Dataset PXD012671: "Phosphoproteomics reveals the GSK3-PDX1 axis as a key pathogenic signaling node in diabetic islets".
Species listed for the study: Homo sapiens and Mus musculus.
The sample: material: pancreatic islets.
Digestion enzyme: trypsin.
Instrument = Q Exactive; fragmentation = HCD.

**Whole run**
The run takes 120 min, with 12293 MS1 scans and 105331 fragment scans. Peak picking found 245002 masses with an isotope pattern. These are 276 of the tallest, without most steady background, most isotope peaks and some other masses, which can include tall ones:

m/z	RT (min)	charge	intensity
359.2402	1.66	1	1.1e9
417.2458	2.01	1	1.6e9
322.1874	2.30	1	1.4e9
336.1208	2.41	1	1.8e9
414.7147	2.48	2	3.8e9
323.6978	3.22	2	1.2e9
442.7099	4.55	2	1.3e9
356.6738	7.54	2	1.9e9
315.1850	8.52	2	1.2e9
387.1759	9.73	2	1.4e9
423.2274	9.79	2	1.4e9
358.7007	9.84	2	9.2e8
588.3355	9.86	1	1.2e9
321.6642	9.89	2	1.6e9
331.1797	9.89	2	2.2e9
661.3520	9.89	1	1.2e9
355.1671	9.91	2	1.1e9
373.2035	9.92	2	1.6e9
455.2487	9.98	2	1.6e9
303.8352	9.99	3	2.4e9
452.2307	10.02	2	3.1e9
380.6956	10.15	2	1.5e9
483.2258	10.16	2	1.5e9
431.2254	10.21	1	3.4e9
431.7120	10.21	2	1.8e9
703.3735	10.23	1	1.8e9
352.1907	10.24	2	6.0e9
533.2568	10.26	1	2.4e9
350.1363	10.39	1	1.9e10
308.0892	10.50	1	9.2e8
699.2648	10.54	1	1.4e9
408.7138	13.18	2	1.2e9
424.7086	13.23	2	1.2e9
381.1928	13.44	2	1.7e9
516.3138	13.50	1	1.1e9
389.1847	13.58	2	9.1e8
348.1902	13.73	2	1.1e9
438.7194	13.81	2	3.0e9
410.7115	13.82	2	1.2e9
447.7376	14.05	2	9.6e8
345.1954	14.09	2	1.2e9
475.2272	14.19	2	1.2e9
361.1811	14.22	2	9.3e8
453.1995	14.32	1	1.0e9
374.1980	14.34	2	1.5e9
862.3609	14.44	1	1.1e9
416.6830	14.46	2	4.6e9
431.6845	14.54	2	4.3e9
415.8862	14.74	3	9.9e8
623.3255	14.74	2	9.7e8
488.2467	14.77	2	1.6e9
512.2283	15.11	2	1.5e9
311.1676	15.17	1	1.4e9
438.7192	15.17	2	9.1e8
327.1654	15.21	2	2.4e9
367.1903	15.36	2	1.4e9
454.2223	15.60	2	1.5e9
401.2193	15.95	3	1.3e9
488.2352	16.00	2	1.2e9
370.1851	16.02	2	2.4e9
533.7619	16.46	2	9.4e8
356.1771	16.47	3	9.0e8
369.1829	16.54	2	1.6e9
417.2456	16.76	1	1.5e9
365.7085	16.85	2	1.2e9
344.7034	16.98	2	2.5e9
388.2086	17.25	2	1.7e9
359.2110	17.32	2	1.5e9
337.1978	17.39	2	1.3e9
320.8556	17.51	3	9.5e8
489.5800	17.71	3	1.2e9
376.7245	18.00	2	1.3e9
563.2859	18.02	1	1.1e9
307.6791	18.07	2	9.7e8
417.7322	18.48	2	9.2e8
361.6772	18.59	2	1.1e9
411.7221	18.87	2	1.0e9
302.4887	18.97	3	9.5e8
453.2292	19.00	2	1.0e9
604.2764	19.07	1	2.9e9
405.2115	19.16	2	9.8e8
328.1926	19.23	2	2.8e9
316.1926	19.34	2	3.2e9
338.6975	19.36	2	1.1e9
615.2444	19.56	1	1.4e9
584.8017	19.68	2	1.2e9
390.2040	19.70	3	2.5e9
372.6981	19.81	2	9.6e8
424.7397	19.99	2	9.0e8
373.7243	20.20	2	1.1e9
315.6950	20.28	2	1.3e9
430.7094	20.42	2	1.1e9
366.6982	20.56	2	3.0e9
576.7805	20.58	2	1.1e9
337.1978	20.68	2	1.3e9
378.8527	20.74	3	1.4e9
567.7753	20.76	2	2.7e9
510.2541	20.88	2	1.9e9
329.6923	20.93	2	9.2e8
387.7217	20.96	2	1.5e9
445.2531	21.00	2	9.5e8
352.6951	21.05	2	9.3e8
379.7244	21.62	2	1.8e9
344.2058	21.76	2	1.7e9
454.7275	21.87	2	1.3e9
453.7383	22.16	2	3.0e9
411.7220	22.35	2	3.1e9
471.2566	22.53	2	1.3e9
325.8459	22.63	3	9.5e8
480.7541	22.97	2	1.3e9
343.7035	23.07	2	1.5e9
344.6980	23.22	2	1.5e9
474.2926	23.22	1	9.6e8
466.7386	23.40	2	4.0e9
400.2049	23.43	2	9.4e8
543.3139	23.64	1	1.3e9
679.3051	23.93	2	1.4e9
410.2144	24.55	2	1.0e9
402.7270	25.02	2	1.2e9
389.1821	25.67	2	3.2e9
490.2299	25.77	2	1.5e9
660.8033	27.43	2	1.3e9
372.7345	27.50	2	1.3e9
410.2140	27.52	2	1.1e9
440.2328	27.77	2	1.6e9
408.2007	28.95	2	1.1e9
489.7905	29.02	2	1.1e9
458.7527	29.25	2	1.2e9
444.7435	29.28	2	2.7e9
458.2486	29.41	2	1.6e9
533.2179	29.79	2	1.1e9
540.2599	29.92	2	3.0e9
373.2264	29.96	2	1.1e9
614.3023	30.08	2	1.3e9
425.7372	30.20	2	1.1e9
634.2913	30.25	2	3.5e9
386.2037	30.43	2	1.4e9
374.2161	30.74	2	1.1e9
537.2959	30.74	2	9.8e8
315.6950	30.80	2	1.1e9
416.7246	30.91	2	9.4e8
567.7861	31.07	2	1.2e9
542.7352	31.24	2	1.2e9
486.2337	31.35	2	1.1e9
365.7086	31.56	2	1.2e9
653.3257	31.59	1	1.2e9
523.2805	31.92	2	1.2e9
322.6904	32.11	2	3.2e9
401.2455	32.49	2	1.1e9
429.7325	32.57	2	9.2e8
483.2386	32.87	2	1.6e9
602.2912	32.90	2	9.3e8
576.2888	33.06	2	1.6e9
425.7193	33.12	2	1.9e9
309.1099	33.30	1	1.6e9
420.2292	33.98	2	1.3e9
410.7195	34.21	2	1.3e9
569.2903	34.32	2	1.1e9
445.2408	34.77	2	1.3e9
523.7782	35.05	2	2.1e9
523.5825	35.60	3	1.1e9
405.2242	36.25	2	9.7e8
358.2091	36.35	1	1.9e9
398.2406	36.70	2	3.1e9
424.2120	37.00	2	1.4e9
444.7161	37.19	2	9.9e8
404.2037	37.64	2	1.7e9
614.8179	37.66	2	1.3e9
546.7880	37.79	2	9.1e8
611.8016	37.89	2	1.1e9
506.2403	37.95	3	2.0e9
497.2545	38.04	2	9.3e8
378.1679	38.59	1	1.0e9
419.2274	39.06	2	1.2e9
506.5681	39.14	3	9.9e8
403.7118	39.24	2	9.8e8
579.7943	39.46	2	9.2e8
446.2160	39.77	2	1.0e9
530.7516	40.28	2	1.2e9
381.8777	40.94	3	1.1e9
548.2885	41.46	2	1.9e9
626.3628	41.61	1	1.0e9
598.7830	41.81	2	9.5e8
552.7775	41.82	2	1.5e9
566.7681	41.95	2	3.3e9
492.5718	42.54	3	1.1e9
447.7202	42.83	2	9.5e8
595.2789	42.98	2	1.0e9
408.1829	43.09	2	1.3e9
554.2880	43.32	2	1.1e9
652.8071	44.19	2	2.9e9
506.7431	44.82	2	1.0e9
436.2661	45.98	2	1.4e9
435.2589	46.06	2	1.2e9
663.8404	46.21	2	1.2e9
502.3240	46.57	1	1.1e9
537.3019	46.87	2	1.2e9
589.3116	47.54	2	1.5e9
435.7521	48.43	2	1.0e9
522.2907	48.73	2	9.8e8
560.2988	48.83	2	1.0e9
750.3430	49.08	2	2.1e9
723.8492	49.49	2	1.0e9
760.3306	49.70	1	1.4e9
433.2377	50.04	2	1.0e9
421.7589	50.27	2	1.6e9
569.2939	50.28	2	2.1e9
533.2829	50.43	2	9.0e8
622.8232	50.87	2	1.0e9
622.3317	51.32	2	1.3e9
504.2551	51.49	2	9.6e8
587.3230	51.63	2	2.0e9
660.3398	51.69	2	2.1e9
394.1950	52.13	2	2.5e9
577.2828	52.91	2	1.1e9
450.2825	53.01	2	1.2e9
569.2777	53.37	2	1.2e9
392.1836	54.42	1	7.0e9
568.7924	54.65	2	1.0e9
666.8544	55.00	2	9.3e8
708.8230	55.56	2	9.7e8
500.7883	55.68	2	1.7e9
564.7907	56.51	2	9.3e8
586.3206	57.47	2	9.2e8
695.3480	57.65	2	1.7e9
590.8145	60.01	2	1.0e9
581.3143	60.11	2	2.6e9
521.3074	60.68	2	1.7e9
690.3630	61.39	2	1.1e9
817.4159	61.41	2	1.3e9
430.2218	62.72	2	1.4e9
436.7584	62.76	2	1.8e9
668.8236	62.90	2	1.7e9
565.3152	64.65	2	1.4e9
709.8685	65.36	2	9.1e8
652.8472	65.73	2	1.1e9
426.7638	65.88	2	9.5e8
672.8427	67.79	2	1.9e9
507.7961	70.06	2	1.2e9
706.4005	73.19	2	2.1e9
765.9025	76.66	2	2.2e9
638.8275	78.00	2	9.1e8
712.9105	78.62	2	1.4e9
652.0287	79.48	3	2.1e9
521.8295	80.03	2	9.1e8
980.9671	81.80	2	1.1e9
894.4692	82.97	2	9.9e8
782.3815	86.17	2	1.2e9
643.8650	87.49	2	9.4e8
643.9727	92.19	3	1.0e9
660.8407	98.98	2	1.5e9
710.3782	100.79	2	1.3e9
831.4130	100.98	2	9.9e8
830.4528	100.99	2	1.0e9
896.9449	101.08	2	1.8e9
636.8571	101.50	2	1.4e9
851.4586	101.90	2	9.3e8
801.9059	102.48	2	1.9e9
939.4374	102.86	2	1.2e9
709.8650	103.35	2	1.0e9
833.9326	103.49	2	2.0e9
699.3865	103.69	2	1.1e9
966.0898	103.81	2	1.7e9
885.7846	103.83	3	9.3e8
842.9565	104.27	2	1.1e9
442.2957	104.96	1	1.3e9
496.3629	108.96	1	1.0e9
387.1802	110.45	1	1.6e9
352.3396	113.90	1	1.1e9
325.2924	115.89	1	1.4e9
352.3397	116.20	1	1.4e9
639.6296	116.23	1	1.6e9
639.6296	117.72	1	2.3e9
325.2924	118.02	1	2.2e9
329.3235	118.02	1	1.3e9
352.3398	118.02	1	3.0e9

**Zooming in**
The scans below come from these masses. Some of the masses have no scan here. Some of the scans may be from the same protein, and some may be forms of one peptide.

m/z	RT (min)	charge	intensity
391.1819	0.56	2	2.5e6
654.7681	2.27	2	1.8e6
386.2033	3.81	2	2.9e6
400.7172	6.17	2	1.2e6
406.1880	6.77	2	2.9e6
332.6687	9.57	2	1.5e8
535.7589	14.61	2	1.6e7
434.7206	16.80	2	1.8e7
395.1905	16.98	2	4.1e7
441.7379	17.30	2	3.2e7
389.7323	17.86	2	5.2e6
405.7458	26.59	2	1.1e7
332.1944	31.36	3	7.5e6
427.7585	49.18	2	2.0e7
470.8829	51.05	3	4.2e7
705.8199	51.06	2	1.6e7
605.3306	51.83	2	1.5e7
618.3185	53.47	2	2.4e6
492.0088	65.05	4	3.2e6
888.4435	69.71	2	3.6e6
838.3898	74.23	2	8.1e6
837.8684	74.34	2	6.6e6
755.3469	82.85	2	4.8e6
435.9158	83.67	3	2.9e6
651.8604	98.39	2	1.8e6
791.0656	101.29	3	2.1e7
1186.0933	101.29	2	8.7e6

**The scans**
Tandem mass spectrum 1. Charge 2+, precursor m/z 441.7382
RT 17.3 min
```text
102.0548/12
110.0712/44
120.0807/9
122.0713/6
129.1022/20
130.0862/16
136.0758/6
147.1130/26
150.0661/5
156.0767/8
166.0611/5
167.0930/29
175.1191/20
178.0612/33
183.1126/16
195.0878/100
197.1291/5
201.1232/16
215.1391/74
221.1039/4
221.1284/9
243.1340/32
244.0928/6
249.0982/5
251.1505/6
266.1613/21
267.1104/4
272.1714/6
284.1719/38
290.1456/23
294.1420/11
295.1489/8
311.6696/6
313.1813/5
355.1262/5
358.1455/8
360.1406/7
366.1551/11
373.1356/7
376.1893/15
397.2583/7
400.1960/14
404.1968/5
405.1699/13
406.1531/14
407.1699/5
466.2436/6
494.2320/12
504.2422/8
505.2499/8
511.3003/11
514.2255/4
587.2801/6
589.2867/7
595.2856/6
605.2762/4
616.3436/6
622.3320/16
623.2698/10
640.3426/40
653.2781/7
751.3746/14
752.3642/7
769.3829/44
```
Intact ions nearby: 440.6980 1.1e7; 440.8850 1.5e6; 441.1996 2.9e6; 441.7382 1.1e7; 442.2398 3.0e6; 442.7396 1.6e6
Putative IDs: {"LEENLHK": 0.99}
Source protein: 4-hydroxy-2-oxoglutarate aldolase, mitochondrial (HOGA1, Q86XE5)
Fragment matches: 147.1130 y1, 284.1719 y2, 397.2583 y3, 511.3003 y4, 640.3426 y5, 769.3829 y6, 243.1340 b2, 129.1022 y1-H2O, 130.0862 y1-NH3, 266.1613 y2-H2O, 622.3320 y5-H2O, 311.6696 y5-H2O²⁺, 751.3746 y6-H2O, 752.3642 y6-NH3, 376.1893 y6-H2O²⁺, 215.1391 a2, 244.0928 internal-EN, 251.1505 internal-LH, 355.1262 internal-EEN-H2O, 373.1356 internal-EEN, 102.0548 Imm-E, 110.0712 Imm-H

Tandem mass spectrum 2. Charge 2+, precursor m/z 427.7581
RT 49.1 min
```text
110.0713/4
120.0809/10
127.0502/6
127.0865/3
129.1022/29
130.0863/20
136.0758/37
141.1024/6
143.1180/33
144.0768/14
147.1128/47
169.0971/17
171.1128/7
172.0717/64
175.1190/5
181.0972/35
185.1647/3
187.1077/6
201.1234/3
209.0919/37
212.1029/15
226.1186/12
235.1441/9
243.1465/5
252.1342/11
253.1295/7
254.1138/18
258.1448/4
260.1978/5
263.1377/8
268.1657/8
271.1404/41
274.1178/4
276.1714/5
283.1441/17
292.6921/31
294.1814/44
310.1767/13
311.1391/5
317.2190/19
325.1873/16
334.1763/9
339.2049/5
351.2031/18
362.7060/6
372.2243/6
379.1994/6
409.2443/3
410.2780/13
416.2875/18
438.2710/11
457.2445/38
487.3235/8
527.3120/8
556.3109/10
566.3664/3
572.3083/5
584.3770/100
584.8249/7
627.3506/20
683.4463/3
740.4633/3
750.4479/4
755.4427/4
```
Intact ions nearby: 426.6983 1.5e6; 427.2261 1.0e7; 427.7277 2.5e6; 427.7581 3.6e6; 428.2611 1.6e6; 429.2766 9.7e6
Putative IDs: {"NGVPAVGLK": 0.99}
Source protein: Coatomer subunit alpha (COPA, P53621)
Fragment matches: 147.1128 y1, 260.1978 y2, 317.2190 y3, 416.2875 y4, 487.3235 y5, 584.3770 y6, 292.6921 y6²⁺, 683.4463 y7, 740.4633 y8, 172.0717 b2, 271.1404 b3, 129.1022 y1-H2O, 130.0863 y1-NH3, 253.1295 b3-H2O, 254.1138 b3-NH3, 144.0768 a2, 243.1465 a3, 141.1024 internal-PA-CO, 143.1180 internal-AV-CO, 169.0971 internal-PA, 171.1128 internal-AV, 268.1657 internal-VPA, 325.1873 internal-GVPA, 438.2710 internal-PAVGL

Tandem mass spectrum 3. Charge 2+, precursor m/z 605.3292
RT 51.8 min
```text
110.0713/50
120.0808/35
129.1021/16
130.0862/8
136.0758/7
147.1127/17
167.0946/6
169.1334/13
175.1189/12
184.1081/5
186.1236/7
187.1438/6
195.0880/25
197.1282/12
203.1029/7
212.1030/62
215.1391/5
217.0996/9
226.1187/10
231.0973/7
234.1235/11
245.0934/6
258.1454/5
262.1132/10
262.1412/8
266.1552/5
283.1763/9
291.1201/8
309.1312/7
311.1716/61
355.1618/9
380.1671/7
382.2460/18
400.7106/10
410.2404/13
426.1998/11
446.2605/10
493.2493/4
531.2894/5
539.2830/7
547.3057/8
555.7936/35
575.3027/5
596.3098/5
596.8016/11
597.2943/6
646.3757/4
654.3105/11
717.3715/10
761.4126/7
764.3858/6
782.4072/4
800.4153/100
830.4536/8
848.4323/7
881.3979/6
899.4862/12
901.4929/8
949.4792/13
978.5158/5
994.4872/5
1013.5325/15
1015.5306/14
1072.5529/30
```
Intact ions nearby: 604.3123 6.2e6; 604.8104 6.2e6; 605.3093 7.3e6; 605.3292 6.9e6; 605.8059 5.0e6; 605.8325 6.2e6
Putative IDs: {"VPNVPQEALDK": 0.99}
Source protein: von Willebrand factor A domain-containing protein 8 (VWA8, A3KMH1)
Fragment matches: 147.1127 y1, 262.1412 y2, 446.2605 y4, 575.3027 y5, 800.4153 y7, 400.7106 y7²⁺, 899.4862 y8, 1013.5325 y9, 555.7936 y10²⁺, 197.1282 b2, 311.1716 b3, 410.2404 b4, 764.3858 b7, 129.1021 y1-H2O, 130.0862 y1-NH3, 782.4072 y7-H2O, 169.1334 a2, 283.1763 a3, 382.2460 a4, 355.1618 internal-PQE, 426.1998 internal-PQEA, 539.2830 internal-PQEAL, 654.3105 internal-PQEALD

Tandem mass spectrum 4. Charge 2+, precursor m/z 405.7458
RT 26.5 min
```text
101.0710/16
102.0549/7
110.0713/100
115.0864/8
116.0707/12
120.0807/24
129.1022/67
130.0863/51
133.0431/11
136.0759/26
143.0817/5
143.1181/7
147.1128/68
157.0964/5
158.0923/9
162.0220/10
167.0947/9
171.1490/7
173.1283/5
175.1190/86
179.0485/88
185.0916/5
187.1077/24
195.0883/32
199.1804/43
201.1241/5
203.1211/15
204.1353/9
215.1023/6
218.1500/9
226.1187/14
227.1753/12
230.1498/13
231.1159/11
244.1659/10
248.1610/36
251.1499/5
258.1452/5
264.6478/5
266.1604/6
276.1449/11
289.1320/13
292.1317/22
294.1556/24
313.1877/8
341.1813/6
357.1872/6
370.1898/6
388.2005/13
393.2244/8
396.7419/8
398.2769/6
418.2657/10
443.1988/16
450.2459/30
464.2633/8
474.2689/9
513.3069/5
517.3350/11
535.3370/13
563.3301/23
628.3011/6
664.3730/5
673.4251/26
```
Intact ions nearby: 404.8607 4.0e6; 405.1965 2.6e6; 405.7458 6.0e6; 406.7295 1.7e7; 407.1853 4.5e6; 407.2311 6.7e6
Putative IDs: {"HLAQLTK": 0.95}
Source protein: RIPOR family member 3 (Ripor3, A1L3T7, Mus musculus)
Fragment matches: 147.1128 y1, 248.1610 y2, 673.4251 y6, 251.1499 b2, 450.2459 b4, 563.3301 b5, 664.3730 b6, 129.1022 y1-H2O, 130.0863 y1-NH3, 230.1498 y2-H2O, 535.3370 a5, 396.7419 precursor-H2O²⁺, 313.1877 internal-LAQ, 101.0710 Imm-Q, 110.0713 Imm-H

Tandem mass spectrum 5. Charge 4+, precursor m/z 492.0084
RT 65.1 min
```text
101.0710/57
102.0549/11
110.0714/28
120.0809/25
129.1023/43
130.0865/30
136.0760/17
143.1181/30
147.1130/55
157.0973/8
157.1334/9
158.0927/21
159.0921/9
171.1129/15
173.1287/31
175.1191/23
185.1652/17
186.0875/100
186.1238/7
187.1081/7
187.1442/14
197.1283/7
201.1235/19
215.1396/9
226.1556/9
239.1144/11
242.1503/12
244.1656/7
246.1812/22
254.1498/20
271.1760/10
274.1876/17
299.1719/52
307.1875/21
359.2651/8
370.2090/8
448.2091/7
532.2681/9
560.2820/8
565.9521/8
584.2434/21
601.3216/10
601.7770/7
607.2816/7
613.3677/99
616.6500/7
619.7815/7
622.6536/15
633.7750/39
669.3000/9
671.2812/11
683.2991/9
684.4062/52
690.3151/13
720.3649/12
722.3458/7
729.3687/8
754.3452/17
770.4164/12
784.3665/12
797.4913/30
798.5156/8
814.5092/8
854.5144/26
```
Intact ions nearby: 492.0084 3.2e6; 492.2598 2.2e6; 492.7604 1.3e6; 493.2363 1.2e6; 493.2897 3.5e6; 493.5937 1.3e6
Putative IDs: {"VGLTHTM[Oxidation]EHEDVIQIVK": 0.99}
Source protein: Developmentally-regulated GTP-binding protein 2 (DRG2, P55039)
Fragment matches: 147.1130 y1, 246.1812 y2, 359.2651 y3, 244.1656 y4²⁺, 814.5092 y7, 729.3687 y12²⁺, 532.2681 y13³⁺, 565.9521 y14³⁺, 622.6536 y16³⁺, 157.0973 b2, 633.7750 b11²⁺, 130.0865 y1-NH3, 720.3649 y12-H2O²⁺, 129.1023 a2, 101.0710 Imm-Q, 102.0549 Imm-E, 110.0714 Imm-H

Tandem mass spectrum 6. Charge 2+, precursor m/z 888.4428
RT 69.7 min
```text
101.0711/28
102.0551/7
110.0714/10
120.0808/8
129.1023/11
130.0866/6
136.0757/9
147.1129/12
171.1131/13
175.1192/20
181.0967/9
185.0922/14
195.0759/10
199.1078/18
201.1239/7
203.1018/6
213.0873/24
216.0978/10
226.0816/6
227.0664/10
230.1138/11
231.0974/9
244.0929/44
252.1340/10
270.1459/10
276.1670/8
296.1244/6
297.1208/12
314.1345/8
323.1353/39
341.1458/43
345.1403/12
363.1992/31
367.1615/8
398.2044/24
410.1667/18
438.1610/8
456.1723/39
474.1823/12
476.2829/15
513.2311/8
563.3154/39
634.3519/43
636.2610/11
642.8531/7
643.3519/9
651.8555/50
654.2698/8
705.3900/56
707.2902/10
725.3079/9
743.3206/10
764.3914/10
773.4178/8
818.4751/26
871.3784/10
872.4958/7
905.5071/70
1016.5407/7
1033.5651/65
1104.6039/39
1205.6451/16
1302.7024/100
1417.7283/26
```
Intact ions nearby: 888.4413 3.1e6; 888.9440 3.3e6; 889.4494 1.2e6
Putative IDs: {"ETQDPTAQSLAASLSTR": 0.99}
Source protein: von Willebrand factor A domain-containing protein 8 (VWA8, A3KMH1)
Fragment matches: 175.1192 y1, 276.1670 y2, 363.1992 y3, 476.2829 y4, 563.3154 y5, 634.3519 y6, 705.3900 y7, 818.4751 y8, 905.5071 y9, 1033.5651 y10, 1104.6039 y11, 1205.6451 y12, 1302.7024 y13, 651.8555 y13²⁺, 1417.7283 y14, 231.0974 b2, 474.1823 b4, 743.3206 b7, 871.3784 b8, 1016.5407 y10-NH3, 642.8531 y13-H2O²⁺, 764.3914 y15-H2O²⁺, 213.0873 b2-H2O, 341.1458 b3-H2O, 456.1723 b4-H2O, 654.2698 b6-H2O, 725.3079 b7-H2O, 102.0551 a1, 203.1018 a2, 171.1131 internal-PT-CO, 181.0967 internal-PT-H2O, 199.1078 internal-PT, 201.1239 internal-SL, 216.0978 internal-QS, 230.1138 internal-TQ, 244.0929 internal-QD, 252.1340 internal-PTA-H2O, 270.1459 internal-PTA, 296.1244 internal-DPT-H2O, 314.1345 internal-DPT, 345.1403 internal-TQD, 398.2044 internal-PTAQ, 101.0711 Imm-Q, 643.3519 y13-H2O²⁺ 13C

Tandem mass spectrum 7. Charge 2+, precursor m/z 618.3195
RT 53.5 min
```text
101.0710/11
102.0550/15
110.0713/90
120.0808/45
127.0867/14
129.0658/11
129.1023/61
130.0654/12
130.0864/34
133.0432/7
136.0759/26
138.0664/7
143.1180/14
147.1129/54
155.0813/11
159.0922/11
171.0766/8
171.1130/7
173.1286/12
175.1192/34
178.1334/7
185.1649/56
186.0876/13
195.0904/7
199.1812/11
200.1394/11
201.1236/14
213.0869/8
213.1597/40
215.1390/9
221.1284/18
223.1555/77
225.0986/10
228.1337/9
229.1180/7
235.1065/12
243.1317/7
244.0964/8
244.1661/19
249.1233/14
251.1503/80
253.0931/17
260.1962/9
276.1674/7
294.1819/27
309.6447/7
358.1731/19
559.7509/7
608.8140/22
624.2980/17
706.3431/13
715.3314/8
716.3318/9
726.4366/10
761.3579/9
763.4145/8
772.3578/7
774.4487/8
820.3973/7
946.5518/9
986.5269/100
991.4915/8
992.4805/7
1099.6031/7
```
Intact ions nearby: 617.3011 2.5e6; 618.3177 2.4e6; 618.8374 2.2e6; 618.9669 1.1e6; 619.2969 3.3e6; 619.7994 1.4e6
Putative IDs: unassigned

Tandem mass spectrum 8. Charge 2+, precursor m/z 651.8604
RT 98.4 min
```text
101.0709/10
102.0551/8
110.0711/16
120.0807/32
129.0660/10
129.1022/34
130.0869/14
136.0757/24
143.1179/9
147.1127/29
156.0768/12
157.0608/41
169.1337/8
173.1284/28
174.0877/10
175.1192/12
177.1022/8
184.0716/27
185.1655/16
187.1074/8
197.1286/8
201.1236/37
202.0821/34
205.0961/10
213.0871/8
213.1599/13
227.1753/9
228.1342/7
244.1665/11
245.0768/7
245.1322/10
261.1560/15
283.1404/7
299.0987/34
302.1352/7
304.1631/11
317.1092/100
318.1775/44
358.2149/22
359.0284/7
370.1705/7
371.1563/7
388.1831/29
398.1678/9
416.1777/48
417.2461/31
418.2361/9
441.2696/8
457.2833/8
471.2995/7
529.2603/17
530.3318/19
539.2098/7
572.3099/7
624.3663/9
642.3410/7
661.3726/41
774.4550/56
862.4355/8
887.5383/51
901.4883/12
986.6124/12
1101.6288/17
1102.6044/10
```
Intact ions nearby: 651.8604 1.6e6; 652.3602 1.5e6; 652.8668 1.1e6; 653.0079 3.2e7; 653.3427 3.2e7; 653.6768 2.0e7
Putative IDs: {"[Carbamidomethyl]-GSDVIIMLVGNK": 0.70}
Source protein: Ras-related protein Rab-6A (RAB6A, P20340) (or a close relative), if the peptide is right
Fragment matches: 147.1127 y1, 261.1560 y2, 318.1775 y3, 417.2461 y4, 530.3318 y5, 661.3726 y6, 774.4550 y7, 887.5383 y8, 986.6124 y9, 1101.6288 y10, 202.0821 b2, 317.1092 b3, 416.1777 b4, 529.2603 b5, 642.3410 b6, 129.1022 y1-H2O, 130.0869 y1-NH3, 184.0716 b2-H2O, 299.0987 b3-H2O, 398.1678 b4-H2O, 174.0877 a2, 388.1831 a4, 185.1655 internal-VI-CO, 213.1599 internal-VI, 227.1753 internal-II, 245.1322 internal-IM, 302.1352 internal-SDV, 358.2149 internal-IIM, 441.2696 internal-DVII, 457.2833 internal-VIIM, 471.2995 internal-IIML

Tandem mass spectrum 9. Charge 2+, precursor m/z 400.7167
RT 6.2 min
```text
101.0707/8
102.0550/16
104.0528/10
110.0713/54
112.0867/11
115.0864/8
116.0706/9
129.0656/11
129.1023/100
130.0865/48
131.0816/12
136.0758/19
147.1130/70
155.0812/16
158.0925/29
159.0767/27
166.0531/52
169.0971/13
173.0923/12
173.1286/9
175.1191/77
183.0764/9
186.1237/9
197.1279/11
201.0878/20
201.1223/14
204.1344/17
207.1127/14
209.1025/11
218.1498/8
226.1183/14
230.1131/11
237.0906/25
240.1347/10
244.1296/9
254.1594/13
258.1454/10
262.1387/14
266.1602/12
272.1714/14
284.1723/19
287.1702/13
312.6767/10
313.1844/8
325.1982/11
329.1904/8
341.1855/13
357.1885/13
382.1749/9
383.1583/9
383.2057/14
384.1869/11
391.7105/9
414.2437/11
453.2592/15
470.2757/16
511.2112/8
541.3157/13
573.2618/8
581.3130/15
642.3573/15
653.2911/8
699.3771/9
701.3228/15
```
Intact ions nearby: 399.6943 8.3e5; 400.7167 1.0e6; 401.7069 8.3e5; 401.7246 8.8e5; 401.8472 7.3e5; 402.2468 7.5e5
Putative IDs: {"TGTASVHK": 0.99}
Source protein: Mediator of RNA polymerase II transcription subunit 14 (MED14, O60244)
Fragment matches: 147.1130 y1, 284.1723 y2, 470.2757 y4, 541.3157 y5, 642.3573 y6, 699.3771 y7, 159.0767 b2, 129.1023 y1-H2O, 130.0865 y1-NH3, 266.1602 y2-H2O, 312.6767 y6-H2O²⁺, 341.1855 y7-H2O²⁺, 131.0816 a2, 391.7105 precursor-H2O²⁺, 230.1131 internal-GTA, 240.1347 internal-ASV-H2O, 258.1454 internal-ASV, 110.0713 Imm-H

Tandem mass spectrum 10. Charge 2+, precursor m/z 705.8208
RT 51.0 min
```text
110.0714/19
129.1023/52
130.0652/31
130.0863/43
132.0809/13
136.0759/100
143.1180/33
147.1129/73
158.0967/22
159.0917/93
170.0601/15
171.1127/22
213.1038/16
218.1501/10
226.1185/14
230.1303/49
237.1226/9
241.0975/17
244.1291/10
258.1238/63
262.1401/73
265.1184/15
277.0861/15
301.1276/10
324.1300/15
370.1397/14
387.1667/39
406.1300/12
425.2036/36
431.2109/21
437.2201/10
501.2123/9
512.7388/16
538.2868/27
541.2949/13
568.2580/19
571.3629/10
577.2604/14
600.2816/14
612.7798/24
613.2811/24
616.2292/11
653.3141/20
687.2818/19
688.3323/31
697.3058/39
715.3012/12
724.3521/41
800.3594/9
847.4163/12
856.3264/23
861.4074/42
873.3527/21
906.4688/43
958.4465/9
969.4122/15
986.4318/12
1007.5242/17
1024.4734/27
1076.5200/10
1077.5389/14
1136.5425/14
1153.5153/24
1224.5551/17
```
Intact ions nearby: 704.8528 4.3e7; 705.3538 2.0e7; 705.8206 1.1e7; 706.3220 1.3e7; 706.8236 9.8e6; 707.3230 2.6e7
Putative IDs: {"WAEYHADIYDK": 0.99}
Source protein: 14 kDa phosphohistidine phosphatase (PHPT1, Q9NRX4)
Fragment matches: 147.1129 y1, 262.1401 y2, 425.2036 y3, 538.2868 y4, 653.3141 y5, 724.3521 y6, 861.4074 y7, 431.2109 y7²⁺, 1024.4734 y8, 512.7388 y8²⁺, 1153.5153 y9, 577.2604 y9²⁺, 1224.5551 y10, 612.7798 y10²⁺, 258.1238 b2, 387.1667 b3, 687.2818 b5, 873.3527 b7, 986.4318 b8, 129.1023 y1-H2O, 130.0863 y1-NH3, 244.1291 y2-H2O, 568.2580 y9-H2O²⁺, 230.1303 a2, 958.4465 a8, 697.3058 precursor-NH3²⁺, 301.1276 internal-YH, 324.1300 internal-HAD, 501.2123 internal-AEYH, 110.0714 Imm-H, 136.0759 Imm-Y, 159.0917 Imm-W, 613.2811 y10²⁺ 13C

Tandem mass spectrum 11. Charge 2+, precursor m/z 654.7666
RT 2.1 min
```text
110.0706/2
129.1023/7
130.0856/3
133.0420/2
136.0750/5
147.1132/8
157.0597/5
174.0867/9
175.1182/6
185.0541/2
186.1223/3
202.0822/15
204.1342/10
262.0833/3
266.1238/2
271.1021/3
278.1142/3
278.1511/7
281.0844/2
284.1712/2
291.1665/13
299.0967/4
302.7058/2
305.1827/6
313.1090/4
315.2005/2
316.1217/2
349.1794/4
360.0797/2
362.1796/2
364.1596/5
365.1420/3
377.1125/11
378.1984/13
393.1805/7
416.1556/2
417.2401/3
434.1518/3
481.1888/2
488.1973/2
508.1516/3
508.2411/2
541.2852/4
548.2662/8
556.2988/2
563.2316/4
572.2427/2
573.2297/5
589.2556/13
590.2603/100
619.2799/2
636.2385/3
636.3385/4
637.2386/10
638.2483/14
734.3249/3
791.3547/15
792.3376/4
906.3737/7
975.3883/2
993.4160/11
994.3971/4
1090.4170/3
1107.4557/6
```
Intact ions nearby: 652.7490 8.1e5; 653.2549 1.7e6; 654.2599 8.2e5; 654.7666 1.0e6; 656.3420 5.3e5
Putative IDs: {"NSNSDGGEGGEGTK": 0.98}
Source protein: ADP-ribosylation factor GTPase-activating protein 1 (ARFGAP1, Q8N6T3)
Fragment matches: 147.1132 y1, 305.1827 y3, 548.2662 y6, 734.3249 y8, 791.3547 y9, 906.3737 y10, 993.4160 y11, 1107.4557 y12, 202.0822 b2, 316.1217 b3, 129.1023 y1-H2O, 130.0856 y1-NH3, 975.3883 y11-H2O, 488.1973 y11-H2O²⁺, 1090.4170 y12-NH3, 185.0541 b2-NH3, 299.0967 b3-NH3, 174.0867 a2

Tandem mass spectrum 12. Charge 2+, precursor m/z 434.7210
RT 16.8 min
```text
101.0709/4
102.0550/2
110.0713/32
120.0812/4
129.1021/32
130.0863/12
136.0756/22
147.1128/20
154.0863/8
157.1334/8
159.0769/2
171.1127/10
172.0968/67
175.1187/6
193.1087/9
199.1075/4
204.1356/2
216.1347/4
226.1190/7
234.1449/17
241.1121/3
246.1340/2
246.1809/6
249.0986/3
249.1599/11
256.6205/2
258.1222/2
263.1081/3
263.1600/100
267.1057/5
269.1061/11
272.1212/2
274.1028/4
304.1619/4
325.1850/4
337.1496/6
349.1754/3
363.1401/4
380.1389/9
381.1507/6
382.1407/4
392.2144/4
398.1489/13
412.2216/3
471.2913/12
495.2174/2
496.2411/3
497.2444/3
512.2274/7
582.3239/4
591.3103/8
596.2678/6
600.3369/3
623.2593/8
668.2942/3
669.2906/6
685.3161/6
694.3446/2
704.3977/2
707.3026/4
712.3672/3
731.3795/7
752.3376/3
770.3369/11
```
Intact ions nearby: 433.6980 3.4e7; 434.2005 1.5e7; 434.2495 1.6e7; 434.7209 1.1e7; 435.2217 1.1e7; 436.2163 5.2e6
Putative IDs: {"HMEPQVK": 0.99}
Source protein: Mitochondrial import inner membrane translocase subunit TIM14 (DNAJC19, Q96DA6)
Fragment matches: 147.1128 y1, 246.1809 y2, 471.2913 y4, 600.3369 y5, 731.3795 y6, 269.1061 b2, 398.1489 b3, 623.2593 b5, 129.1021 y1-H2O, 130.0863 y1-NH3, 582.3239 y5-H2O, 380.1389 b3-H2O, 241.1121 a2, 325.1850 internal-PQV, 101.0709 Imm-Q, 102.0550 Imm-E, 110.0713 Imm-H

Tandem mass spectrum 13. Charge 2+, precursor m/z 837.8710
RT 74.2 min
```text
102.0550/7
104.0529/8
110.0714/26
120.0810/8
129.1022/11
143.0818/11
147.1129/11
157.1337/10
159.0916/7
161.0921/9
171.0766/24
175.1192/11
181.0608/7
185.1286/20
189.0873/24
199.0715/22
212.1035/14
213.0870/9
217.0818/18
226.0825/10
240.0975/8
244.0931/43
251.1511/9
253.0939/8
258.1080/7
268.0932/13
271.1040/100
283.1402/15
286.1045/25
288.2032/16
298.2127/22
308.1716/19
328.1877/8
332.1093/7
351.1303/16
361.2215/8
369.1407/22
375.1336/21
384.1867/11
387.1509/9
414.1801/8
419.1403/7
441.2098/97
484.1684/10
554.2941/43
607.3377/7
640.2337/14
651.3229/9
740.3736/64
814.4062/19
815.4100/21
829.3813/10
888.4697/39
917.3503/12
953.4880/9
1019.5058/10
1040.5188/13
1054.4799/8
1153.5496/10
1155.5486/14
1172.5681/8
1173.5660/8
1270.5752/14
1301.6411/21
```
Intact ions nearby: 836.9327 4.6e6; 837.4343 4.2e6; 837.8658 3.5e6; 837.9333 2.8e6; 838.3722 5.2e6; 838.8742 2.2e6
Putative IDs: {"[Gln->pyro-Glu]-QDM[Oxidation]PNAMPVSELTDK": 0.90}
Source protein: ADP-ribosylation factor 5 (ARF5, P84085)
Fragment matches: 147.1129 y1, 888.4697 y8, 1019.5058 y9, 1301.6411 y12, 651.3229 y12²⁺, 129.1022 y1-H2O, 199.0715 a2, 102.0550 Imm-E, 104.0529 Imm-M

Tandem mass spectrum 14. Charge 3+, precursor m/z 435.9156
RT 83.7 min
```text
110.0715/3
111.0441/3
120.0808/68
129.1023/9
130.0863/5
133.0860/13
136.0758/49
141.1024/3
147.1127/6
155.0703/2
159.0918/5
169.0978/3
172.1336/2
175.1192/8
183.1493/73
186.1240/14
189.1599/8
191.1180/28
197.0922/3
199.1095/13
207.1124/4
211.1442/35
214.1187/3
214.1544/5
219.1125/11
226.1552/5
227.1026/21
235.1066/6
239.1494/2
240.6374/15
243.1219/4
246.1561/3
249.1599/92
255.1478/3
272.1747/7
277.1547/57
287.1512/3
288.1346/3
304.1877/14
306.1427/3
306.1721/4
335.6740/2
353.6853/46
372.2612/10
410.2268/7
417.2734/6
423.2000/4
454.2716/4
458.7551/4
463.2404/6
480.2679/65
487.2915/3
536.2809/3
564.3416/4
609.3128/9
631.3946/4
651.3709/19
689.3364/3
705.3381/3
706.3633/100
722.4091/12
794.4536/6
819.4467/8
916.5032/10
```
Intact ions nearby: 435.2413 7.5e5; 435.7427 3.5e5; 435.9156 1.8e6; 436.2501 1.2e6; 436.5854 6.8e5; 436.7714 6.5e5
Putative IDs: {"IYIPLPEPHAR": 0.99}
Source protein: Vacuolar protein sorting-associated protein 4B (VPS4B, O75351)
Fragment matches: 175.1192 y1, 246.1561 y2, 480.2679 y4, 240.6374 y4²⁺, 609.3128 y5, 706.3633 y6, 353.6853 y6²⁺, 819.4467 y7, 410.2268 y7²⁺, 916.5032 y8, 458.7551 y8²⁺, 306.1721 y8³⁺, 277.1547 b2, 487.2915 b4, 463.2404 y4-NH3, 689.3364 y6-NH3, 249.1599 a2, 183.1493 internal-IP-CO, 199.1095 internal-PE-CO, 211.1442 internal-IP, 227.1026 internal-PE, 110.0715 Imm-H, 136.0758 Imm-Y

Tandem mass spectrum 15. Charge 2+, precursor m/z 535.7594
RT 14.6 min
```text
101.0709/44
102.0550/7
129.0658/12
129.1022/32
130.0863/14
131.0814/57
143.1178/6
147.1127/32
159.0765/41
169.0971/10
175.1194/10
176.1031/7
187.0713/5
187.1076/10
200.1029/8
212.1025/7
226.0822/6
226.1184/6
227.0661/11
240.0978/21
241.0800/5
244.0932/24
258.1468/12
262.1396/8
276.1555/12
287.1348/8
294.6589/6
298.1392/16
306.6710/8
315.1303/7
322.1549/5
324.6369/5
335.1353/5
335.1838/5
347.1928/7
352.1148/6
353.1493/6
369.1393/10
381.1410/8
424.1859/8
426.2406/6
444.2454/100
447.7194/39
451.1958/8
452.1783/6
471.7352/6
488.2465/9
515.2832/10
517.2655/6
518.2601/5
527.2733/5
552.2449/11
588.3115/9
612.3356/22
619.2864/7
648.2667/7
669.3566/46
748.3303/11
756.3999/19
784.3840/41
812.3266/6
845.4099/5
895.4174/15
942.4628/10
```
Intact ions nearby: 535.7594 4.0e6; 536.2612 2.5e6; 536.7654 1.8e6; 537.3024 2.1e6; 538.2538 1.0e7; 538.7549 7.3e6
Putative IDs: {"SAQDGPAPAEK": 0.99}
Source protein: Zinc phosphodiesterase ELAC protein 2 (ELAC2, Q9BQ52)
Fragment matches: 147.1127 y1, 276.1555 y2, 347.1928 y3, 444.2454 y4, 515.2832 y5, 258.1468 y5²⁺, 612.3356 y6, 306.6710 y6²⁺, 669.3566 y7, 335.1838 y7²⁺, 784.3840 y8, 159.0765 b2, 287.1348 b3, 129.1022 y1-H2O, 130.0863 y1-NH3, 895.4174 y9-NH3, 447.7194 y9-H2O²⁺, 131.0814 a2, 169.0971 internal-PA, 200.1029 internal-AQ, 226.1184 internal-GPA, 244.0932 internal-QD, 298.1392 internal-PAE, 315.1303 internal-AQD, 101.0709 Imm-Q, 102.0550 Imm-E

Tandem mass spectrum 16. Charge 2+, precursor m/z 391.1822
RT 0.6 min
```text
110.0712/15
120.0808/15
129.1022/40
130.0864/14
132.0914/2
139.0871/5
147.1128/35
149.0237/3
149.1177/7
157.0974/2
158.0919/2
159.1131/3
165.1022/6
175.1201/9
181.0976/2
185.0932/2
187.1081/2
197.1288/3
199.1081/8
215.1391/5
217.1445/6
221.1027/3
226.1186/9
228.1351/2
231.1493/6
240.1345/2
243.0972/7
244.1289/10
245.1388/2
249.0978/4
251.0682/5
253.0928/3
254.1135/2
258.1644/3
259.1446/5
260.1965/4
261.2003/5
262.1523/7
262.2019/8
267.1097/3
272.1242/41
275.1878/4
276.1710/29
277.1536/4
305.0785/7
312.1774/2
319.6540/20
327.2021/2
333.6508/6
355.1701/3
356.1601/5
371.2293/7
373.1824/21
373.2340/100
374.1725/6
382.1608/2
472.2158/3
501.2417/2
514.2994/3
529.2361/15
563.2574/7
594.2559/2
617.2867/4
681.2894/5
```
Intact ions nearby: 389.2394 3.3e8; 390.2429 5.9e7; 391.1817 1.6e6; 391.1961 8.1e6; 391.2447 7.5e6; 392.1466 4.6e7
Putative IDs: {"VSGDM[Oxidation]QK isolated at M+1": 0.45}
Source protein: 14 kDa phosphohistidine phosphatase (PHPT1, Q9NRX4), if the peptide is right
Fragment matches: 147.1128 y1, 594.2559 y5, 681.2894 y6, 187.1081 b2, 244.1289 b3, 129.1022 y1-H2O, 130.0864 y1-NH3, 617.2867 y6-CH4SO, 226.1186 b3-H2O, 159.1131 a2

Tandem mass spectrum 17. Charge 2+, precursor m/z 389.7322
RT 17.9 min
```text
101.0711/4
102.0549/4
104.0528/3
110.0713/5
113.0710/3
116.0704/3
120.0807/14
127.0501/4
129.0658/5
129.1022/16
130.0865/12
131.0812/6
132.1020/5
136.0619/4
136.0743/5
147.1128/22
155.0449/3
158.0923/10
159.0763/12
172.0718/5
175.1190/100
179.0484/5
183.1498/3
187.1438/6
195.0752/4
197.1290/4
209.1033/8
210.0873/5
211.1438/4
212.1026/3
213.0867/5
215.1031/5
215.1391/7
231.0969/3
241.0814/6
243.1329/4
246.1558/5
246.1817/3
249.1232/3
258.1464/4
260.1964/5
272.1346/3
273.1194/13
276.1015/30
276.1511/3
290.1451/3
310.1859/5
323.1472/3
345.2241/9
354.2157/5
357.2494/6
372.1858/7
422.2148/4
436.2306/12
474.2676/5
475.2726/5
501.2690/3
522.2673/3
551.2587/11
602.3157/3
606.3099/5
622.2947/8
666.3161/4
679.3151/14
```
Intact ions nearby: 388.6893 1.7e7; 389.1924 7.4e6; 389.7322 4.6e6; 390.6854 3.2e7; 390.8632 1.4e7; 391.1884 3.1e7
Putative IDs: {"AHNVPLK": 0.90}
Source protein: Formin-like protein 2 (FMNL2, Q96PY5)
Fragment matches: 147.1128 y1, 260.1964 y2, 357.2494 y3, 354.2157 y6²⁺, 209.1033 b2, 323.1472 b3, 422.2148 b4, 129.1022 y1-H2O, 130.0865 y1-NH3, 110.0713 Imm-H

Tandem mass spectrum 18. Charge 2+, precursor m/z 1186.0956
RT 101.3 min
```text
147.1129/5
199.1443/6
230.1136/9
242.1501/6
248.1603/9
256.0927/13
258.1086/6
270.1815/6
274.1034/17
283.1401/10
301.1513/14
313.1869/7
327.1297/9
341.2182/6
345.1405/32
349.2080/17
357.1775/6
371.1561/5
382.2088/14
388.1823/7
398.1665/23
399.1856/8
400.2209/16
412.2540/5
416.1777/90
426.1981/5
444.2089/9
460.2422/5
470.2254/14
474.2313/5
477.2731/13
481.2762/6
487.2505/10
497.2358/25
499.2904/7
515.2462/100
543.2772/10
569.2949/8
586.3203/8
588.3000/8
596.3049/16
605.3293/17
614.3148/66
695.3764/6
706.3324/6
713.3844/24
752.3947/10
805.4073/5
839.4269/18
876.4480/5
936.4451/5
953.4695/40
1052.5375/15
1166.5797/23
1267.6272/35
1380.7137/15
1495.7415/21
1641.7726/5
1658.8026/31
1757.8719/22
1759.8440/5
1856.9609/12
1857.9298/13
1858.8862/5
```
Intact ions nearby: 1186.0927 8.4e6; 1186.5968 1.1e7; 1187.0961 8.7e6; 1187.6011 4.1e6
Putative IDs: {"DSAAAVVVYDITNVNSFQQTTK": 0.99}
Source protein: a variant or close relative of Ras-related protein Rab-6A (RAB6A, P20340)
Fragment matches: 147.1129 y1, 248.1603 y2, 349.2080 y3, 605.3293 y5, 752.3947 y6, 839.4269 y7, 953.4695 y8, 1052.5375 y9, 1166.5797 y10, 1267.6272 y11, 1380.7137 y12, 1495.7415 y13, 1658.8026 y14, 1757.8719 y15, 274.1034 b3, 345.1405 b4, 416.1777 b5, 515.2462 b6, 614.3148 b7, 713.3844 b8, 876.4480 b9, 460.2422 y4-NH3, 588.3000 y5-NH3, 936.4451 y8-NH3, 1641.7726 y14-NH3, 256.0927 b3-H2O, 327.1297 b4-H2O, 398.1665 b5-H2O, 497.2358 b6-H2O, 596.3049 b7-H2O, 695.3764 b8-H2O, 388.1823 a5, 487.2505 a6, 586.3203 a7, 199.1443 internal-VV, 230.1136 internal-QT, 242.1501 internal-AAV, 270.1815 internal-AVV, 283.1401 internal-VNS-H2O, 301.1513 internal-VNS, 313.1869 internal-AAAV, 341.2182 internal-AAVV, 444.2089 internal-DITN

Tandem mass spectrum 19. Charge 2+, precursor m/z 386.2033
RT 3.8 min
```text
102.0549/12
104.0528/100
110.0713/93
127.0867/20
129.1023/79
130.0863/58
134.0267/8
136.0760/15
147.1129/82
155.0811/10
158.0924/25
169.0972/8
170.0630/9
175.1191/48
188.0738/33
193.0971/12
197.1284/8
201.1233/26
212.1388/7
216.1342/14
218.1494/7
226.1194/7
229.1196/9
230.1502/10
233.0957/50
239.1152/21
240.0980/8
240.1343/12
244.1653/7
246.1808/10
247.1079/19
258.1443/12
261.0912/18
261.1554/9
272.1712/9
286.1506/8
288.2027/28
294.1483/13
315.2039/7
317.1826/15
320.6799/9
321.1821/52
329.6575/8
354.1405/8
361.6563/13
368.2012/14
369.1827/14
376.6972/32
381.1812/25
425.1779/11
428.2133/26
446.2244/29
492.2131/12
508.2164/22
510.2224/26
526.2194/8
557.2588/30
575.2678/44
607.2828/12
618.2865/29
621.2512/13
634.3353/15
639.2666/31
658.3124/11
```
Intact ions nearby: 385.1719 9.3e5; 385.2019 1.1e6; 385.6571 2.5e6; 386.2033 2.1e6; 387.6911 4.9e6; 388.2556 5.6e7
Putative IDs: {"HTDATVK": 0.99}
Source protein: PHD finger protein 11 (PHF11, Q9UIL8)
Fragment matches: 147.1129 y1, 246.1808 y2, 634.3353 y6, 239.1152 b2, 354.1405 b3, 425.1779 b4, 129.1023 y1-H2O, 130.0863 y1-NH3, 201.1233 y4-NH3²⁺, 258.1443 y5-H2O²⁺, 508.2164 b5-H2O, 607.2828 b6-H2O, 110.0713 Imm-H

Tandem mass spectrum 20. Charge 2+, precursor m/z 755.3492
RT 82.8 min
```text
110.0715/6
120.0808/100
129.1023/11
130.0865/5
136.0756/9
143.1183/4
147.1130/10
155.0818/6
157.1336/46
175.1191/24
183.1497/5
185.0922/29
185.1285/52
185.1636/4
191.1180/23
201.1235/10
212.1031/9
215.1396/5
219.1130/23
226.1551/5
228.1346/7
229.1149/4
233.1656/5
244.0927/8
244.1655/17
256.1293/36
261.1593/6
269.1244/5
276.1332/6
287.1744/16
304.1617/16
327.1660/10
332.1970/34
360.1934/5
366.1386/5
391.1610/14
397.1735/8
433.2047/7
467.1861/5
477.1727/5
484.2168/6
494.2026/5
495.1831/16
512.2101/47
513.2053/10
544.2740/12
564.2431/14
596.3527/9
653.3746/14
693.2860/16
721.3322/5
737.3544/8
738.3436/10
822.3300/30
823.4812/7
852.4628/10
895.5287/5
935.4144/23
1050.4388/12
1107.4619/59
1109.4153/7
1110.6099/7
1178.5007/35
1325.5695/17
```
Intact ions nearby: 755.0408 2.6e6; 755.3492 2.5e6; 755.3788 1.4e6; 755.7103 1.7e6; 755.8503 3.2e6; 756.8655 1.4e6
Putative IDs: {"ALFAGDIEEMEER": 0.99}
Source protein: Zinc phosphodiesterase ELAC protein 2 (ELAC2, Q9BQ52)
Fragment matches: 175.1191 y1, 304.1617 y2, 433.2047 y3, 564.2431 y4, 693.2860 y5, 822.3300 y6, 935.4144 y7, 1050.4388 y8, 1107.4619 y9, 1178.5007 y10, 1325.5695 y11, 185.1285 b2, 332.1970 b3, 157.1336 a2, 191.1180 internal-FA-CO, 219.1130 internal-FA, 233.1656 internal-LF-CO, 244.0927 internal-AGD, 261.1593 internal-LF, 276.1332 internal-FAG, 391.1610 internal-FAGD, 120.0808 Imm-F

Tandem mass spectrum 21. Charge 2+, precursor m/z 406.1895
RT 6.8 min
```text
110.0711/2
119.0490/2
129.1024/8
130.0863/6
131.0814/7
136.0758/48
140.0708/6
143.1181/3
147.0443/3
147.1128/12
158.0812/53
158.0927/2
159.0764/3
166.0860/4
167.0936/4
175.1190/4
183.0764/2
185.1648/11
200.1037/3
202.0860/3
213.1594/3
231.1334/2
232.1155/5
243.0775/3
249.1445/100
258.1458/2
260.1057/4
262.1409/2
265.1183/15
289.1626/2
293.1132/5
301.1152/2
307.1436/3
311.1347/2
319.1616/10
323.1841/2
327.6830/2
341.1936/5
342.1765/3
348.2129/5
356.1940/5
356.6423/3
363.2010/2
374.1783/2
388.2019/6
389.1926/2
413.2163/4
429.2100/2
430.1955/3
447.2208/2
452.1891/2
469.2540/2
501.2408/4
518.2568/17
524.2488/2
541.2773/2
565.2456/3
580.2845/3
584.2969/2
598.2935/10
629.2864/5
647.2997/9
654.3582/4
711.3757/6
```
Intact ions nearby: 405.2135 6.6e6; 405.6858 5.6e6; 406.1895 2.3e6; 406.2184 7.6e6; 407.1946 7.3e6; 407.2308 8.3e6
Putative IDs: {"YEAQGDK isolated at M+1": 0.90}
Source protein: Vacuolar protein sorting-associated protein 4B (VPS4B, O75351)
Fragment matches: 147.1128 y1, 262.1409 y2, 319.1616 y3, 447.2208 y4, 518.2568 y5, 647.2997 y6, 293.1132 b2, 129.1024 y1-H2O, 130.0863 y1-NH3, 429.2100 y4-H2O, 430.1955 y4-NH3, 629.2864 y6-H2O, 265.1183 a2, 301.1152 internal-QGD, 136.0758 Imm-Y

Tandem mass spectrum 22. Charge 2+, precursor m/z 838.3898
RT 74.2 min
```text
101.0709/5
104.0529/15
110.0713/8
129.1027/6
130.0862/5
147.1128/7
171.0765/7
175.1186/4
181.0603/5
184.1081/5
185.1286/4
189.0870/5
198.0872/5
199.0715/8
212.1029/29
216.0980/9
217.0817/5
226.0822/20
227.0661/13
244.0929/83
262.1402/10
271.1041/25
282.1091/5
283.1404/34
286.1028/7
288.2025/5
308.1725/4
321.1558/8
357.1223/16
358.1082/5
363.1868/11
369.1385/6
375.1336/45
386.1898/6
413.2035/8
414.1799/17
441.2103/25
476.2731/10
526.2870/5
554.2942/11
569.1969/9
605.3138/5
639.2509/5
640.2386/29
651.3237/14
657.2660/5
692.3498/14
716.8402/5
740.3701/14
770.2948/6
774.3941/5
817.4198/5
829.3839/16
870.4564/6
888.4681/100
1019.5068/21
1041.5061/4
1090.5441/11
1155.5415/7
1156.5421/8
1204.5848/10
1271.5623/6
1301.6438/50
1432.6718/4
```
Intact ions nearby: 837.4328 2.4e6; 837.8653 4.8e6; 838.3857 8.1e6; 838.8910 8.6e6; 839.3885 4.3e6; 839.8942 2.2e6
Compared with scan 13, the neutral mass is about 1.04 Da heavier. Shared peaks include scan 13's y1, y8, y9, y12 and y12²⁺.
Putative IDs: {"QDMPNAMPVSELTDK": 0.99}
Source protein: ADP-ribosylation factor 5 (ARF5, P84085)
Fragment matches: 147.1128 y1, 262.1402 y2, 363.1868 y3, 476.2731 y4, 605.3138 y5, 692.3498 y6, 888.4681 y8, 1019.5068 y9, 1090.5441 y10, 1204.5848 y11, 1301.6438 y12, 651.3237 y12²⁺, 1432.6718 y13, 716.8402 y13²⁺, 244.0929 b2, 375.1336 b3, 657.2660 b6, 129.1027 y1-H2O, 130.0862 y1-NH3, 774.3941 y7-NH3, 870.4564 y8-H2O, 226.0822 b2-H2O, 227.0661 b2-NH3, 357.1223 b3-H2O, 358.1082 b3-NH3, 569.1969 b5-NH3, 639.2509 b6-H2O, 640.2386 b6-NH3, 770.2948 b7-H2O, 101.0709 a1, 216.0980 a2, 829.3839 precursor-H2O²⁺, 184.1081 internal-PN-CO, 189.0870 internal-SE-CO, 199.0715 internal-SE-H2O, 212.1029 internal-PN, 217.0817 internal-SE, 283.1404 internal-PNA, 413.2035 internal-PVSE, 414.1799 internal-MPNA, 526.2870 internal-PVSEL, 104.0529 Imm-M

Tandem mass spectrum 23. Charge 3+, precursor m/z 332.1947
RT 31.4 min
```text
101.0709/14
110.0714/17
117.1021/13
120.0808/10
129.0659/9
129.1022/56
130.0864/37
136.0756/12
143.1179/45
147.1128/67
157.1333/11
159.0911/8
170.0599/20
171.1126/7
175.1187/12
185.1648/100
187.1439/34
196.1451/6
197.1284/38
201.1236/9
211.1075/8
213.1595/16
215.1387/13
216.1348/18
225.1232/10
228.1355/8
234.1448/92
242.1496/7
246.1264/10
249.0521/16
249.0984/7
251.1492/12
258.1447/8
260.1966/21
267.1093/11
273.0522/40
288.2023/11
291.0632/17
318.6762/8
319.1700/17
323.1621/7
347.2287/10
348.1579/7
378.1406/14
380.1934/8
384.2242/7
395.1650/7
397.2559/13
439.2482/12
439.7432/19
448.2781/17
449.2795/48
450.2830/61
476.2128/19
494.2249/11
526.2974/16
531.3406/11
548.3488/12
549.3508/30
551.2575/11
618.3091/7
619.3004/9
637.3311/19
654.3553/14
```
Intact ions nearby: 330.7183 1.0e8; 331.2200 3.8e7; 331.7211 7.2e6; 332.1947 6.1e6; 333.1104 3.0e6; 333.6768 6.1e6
Putative IDs: {"VQLQEHLK": 0.95}
Source protein: Metaxin-3 (MTX3, Q5HYI7)
Fragment matches: 147.1128 y1, 260.1966 y2, 397.2559 y3, 526.2974 y4, 654.3553 y5, 384.2242 y6²⁺, 228.1355 b2, 129.1022 y1-H2O, 130.0864 y1-NH3, 637.3311 y5-NH3, 318.6762 y5-H2O²⁺, 319.1700 y5-NH3²⁺, 439.2482 y7-H2O²⁺, 439.7432 y7-NH3²⁺, 211.1075 b2-NH3, 380.1934 internal-EHL, 395.1650 internal-QEH, 101.0709 Imm-Q, 110.0714 Imm-H

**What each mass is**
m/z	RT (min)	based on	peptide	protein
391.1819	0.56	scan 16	VSGDM[Oxidation]QK isolated at M+1 (only a guess)	PHPT1, if the peptide is right
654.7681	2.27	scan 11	NSNSDGGEGGEGTK	ARFGAP1
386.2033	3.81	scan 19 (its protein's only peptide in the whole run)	HTDATVK	PHF11 (rests on one peptide)
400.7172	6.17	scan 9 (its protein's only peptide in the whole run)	TGTASVHK	MED14 (rests on one peptide)
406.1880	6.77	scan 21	YEAQGDK isolated at M+1	VPS4B
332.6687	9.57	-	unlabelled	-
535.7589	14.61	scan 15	SAQDGPAPAEK	ELAC2
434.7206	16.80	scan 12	HMEPQVK	DNAJC19
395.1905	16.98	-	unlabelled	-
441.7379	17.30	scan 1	LEENLHK	HOGA1
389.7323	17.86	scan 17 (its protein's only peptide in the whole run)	AHNVPLK	FMNL2 (rests on one peptide)
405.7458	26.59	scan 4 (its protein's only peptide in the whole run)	HLAQLTK	Ripor3 (rests on one peptide)
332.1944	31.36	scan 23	VQLQEHLK	MTX3
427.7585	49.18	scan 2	NGVPAVGLK	COPA
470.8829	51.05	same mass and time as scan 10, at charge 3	WAEYHADIYDK	PHPT1
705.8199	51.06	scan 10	WAEYHADIYDK	PHPT1
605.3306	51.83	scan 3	VPNVPQEALDK	VWA8
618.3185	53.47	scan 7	unlabelled	-
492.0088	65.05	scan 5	VGLTHTM[Oxidation]EHEDVIQIVK	DRG2
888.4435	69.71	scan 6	ETQDPTAQSLAASLSTR	VWA8
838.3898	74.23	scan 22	QDMPNAMPVSELTDK	ARF5
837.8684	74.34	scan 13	[Gln->pyro-Glu]-QDM[Oxidation]PNAMPVSELTDK	ARF5
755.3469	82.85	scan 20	ALFAGDIEEMEER	ELAC2
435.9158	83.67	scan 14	IYIPLPEPHAR	VPS4B
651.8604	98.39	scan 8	[Carbamidomethyl]-GSDVIIMLVGNK (uncertain)	RAB6A (or a close relative), if the peptide is right
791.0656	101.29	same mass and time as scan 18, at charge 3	DSAAAVVVYDITNVNSFQQTTK	a variant or close relative of RAB6A
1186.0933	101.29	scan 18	DSAAAVVVYDITNVNSFQQTTK	a variant or close relative of RAB6A

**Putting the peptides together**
- Scans 3 and 6: 2 peptides of von Willebrand factor A domain-containing protein 8 (VWA8, A3KMH1). These scans cover residues 624-634 and 644-660 of its 1905 residues.
- Scans 14 and 21: 2 peptides of Vacuolar protein sorting-associated protein 4B (VPS4B, O75351). These scans cover residues 47-53 and 296-306 of its 444 residues.
- Scans 15 and 20: 2 peptides of Zinc phosphodiesterase ELAC protein 2 (ELAC2, Q9BQ52). These scans cover residues 466-476 and 769-781 of its 826 residues.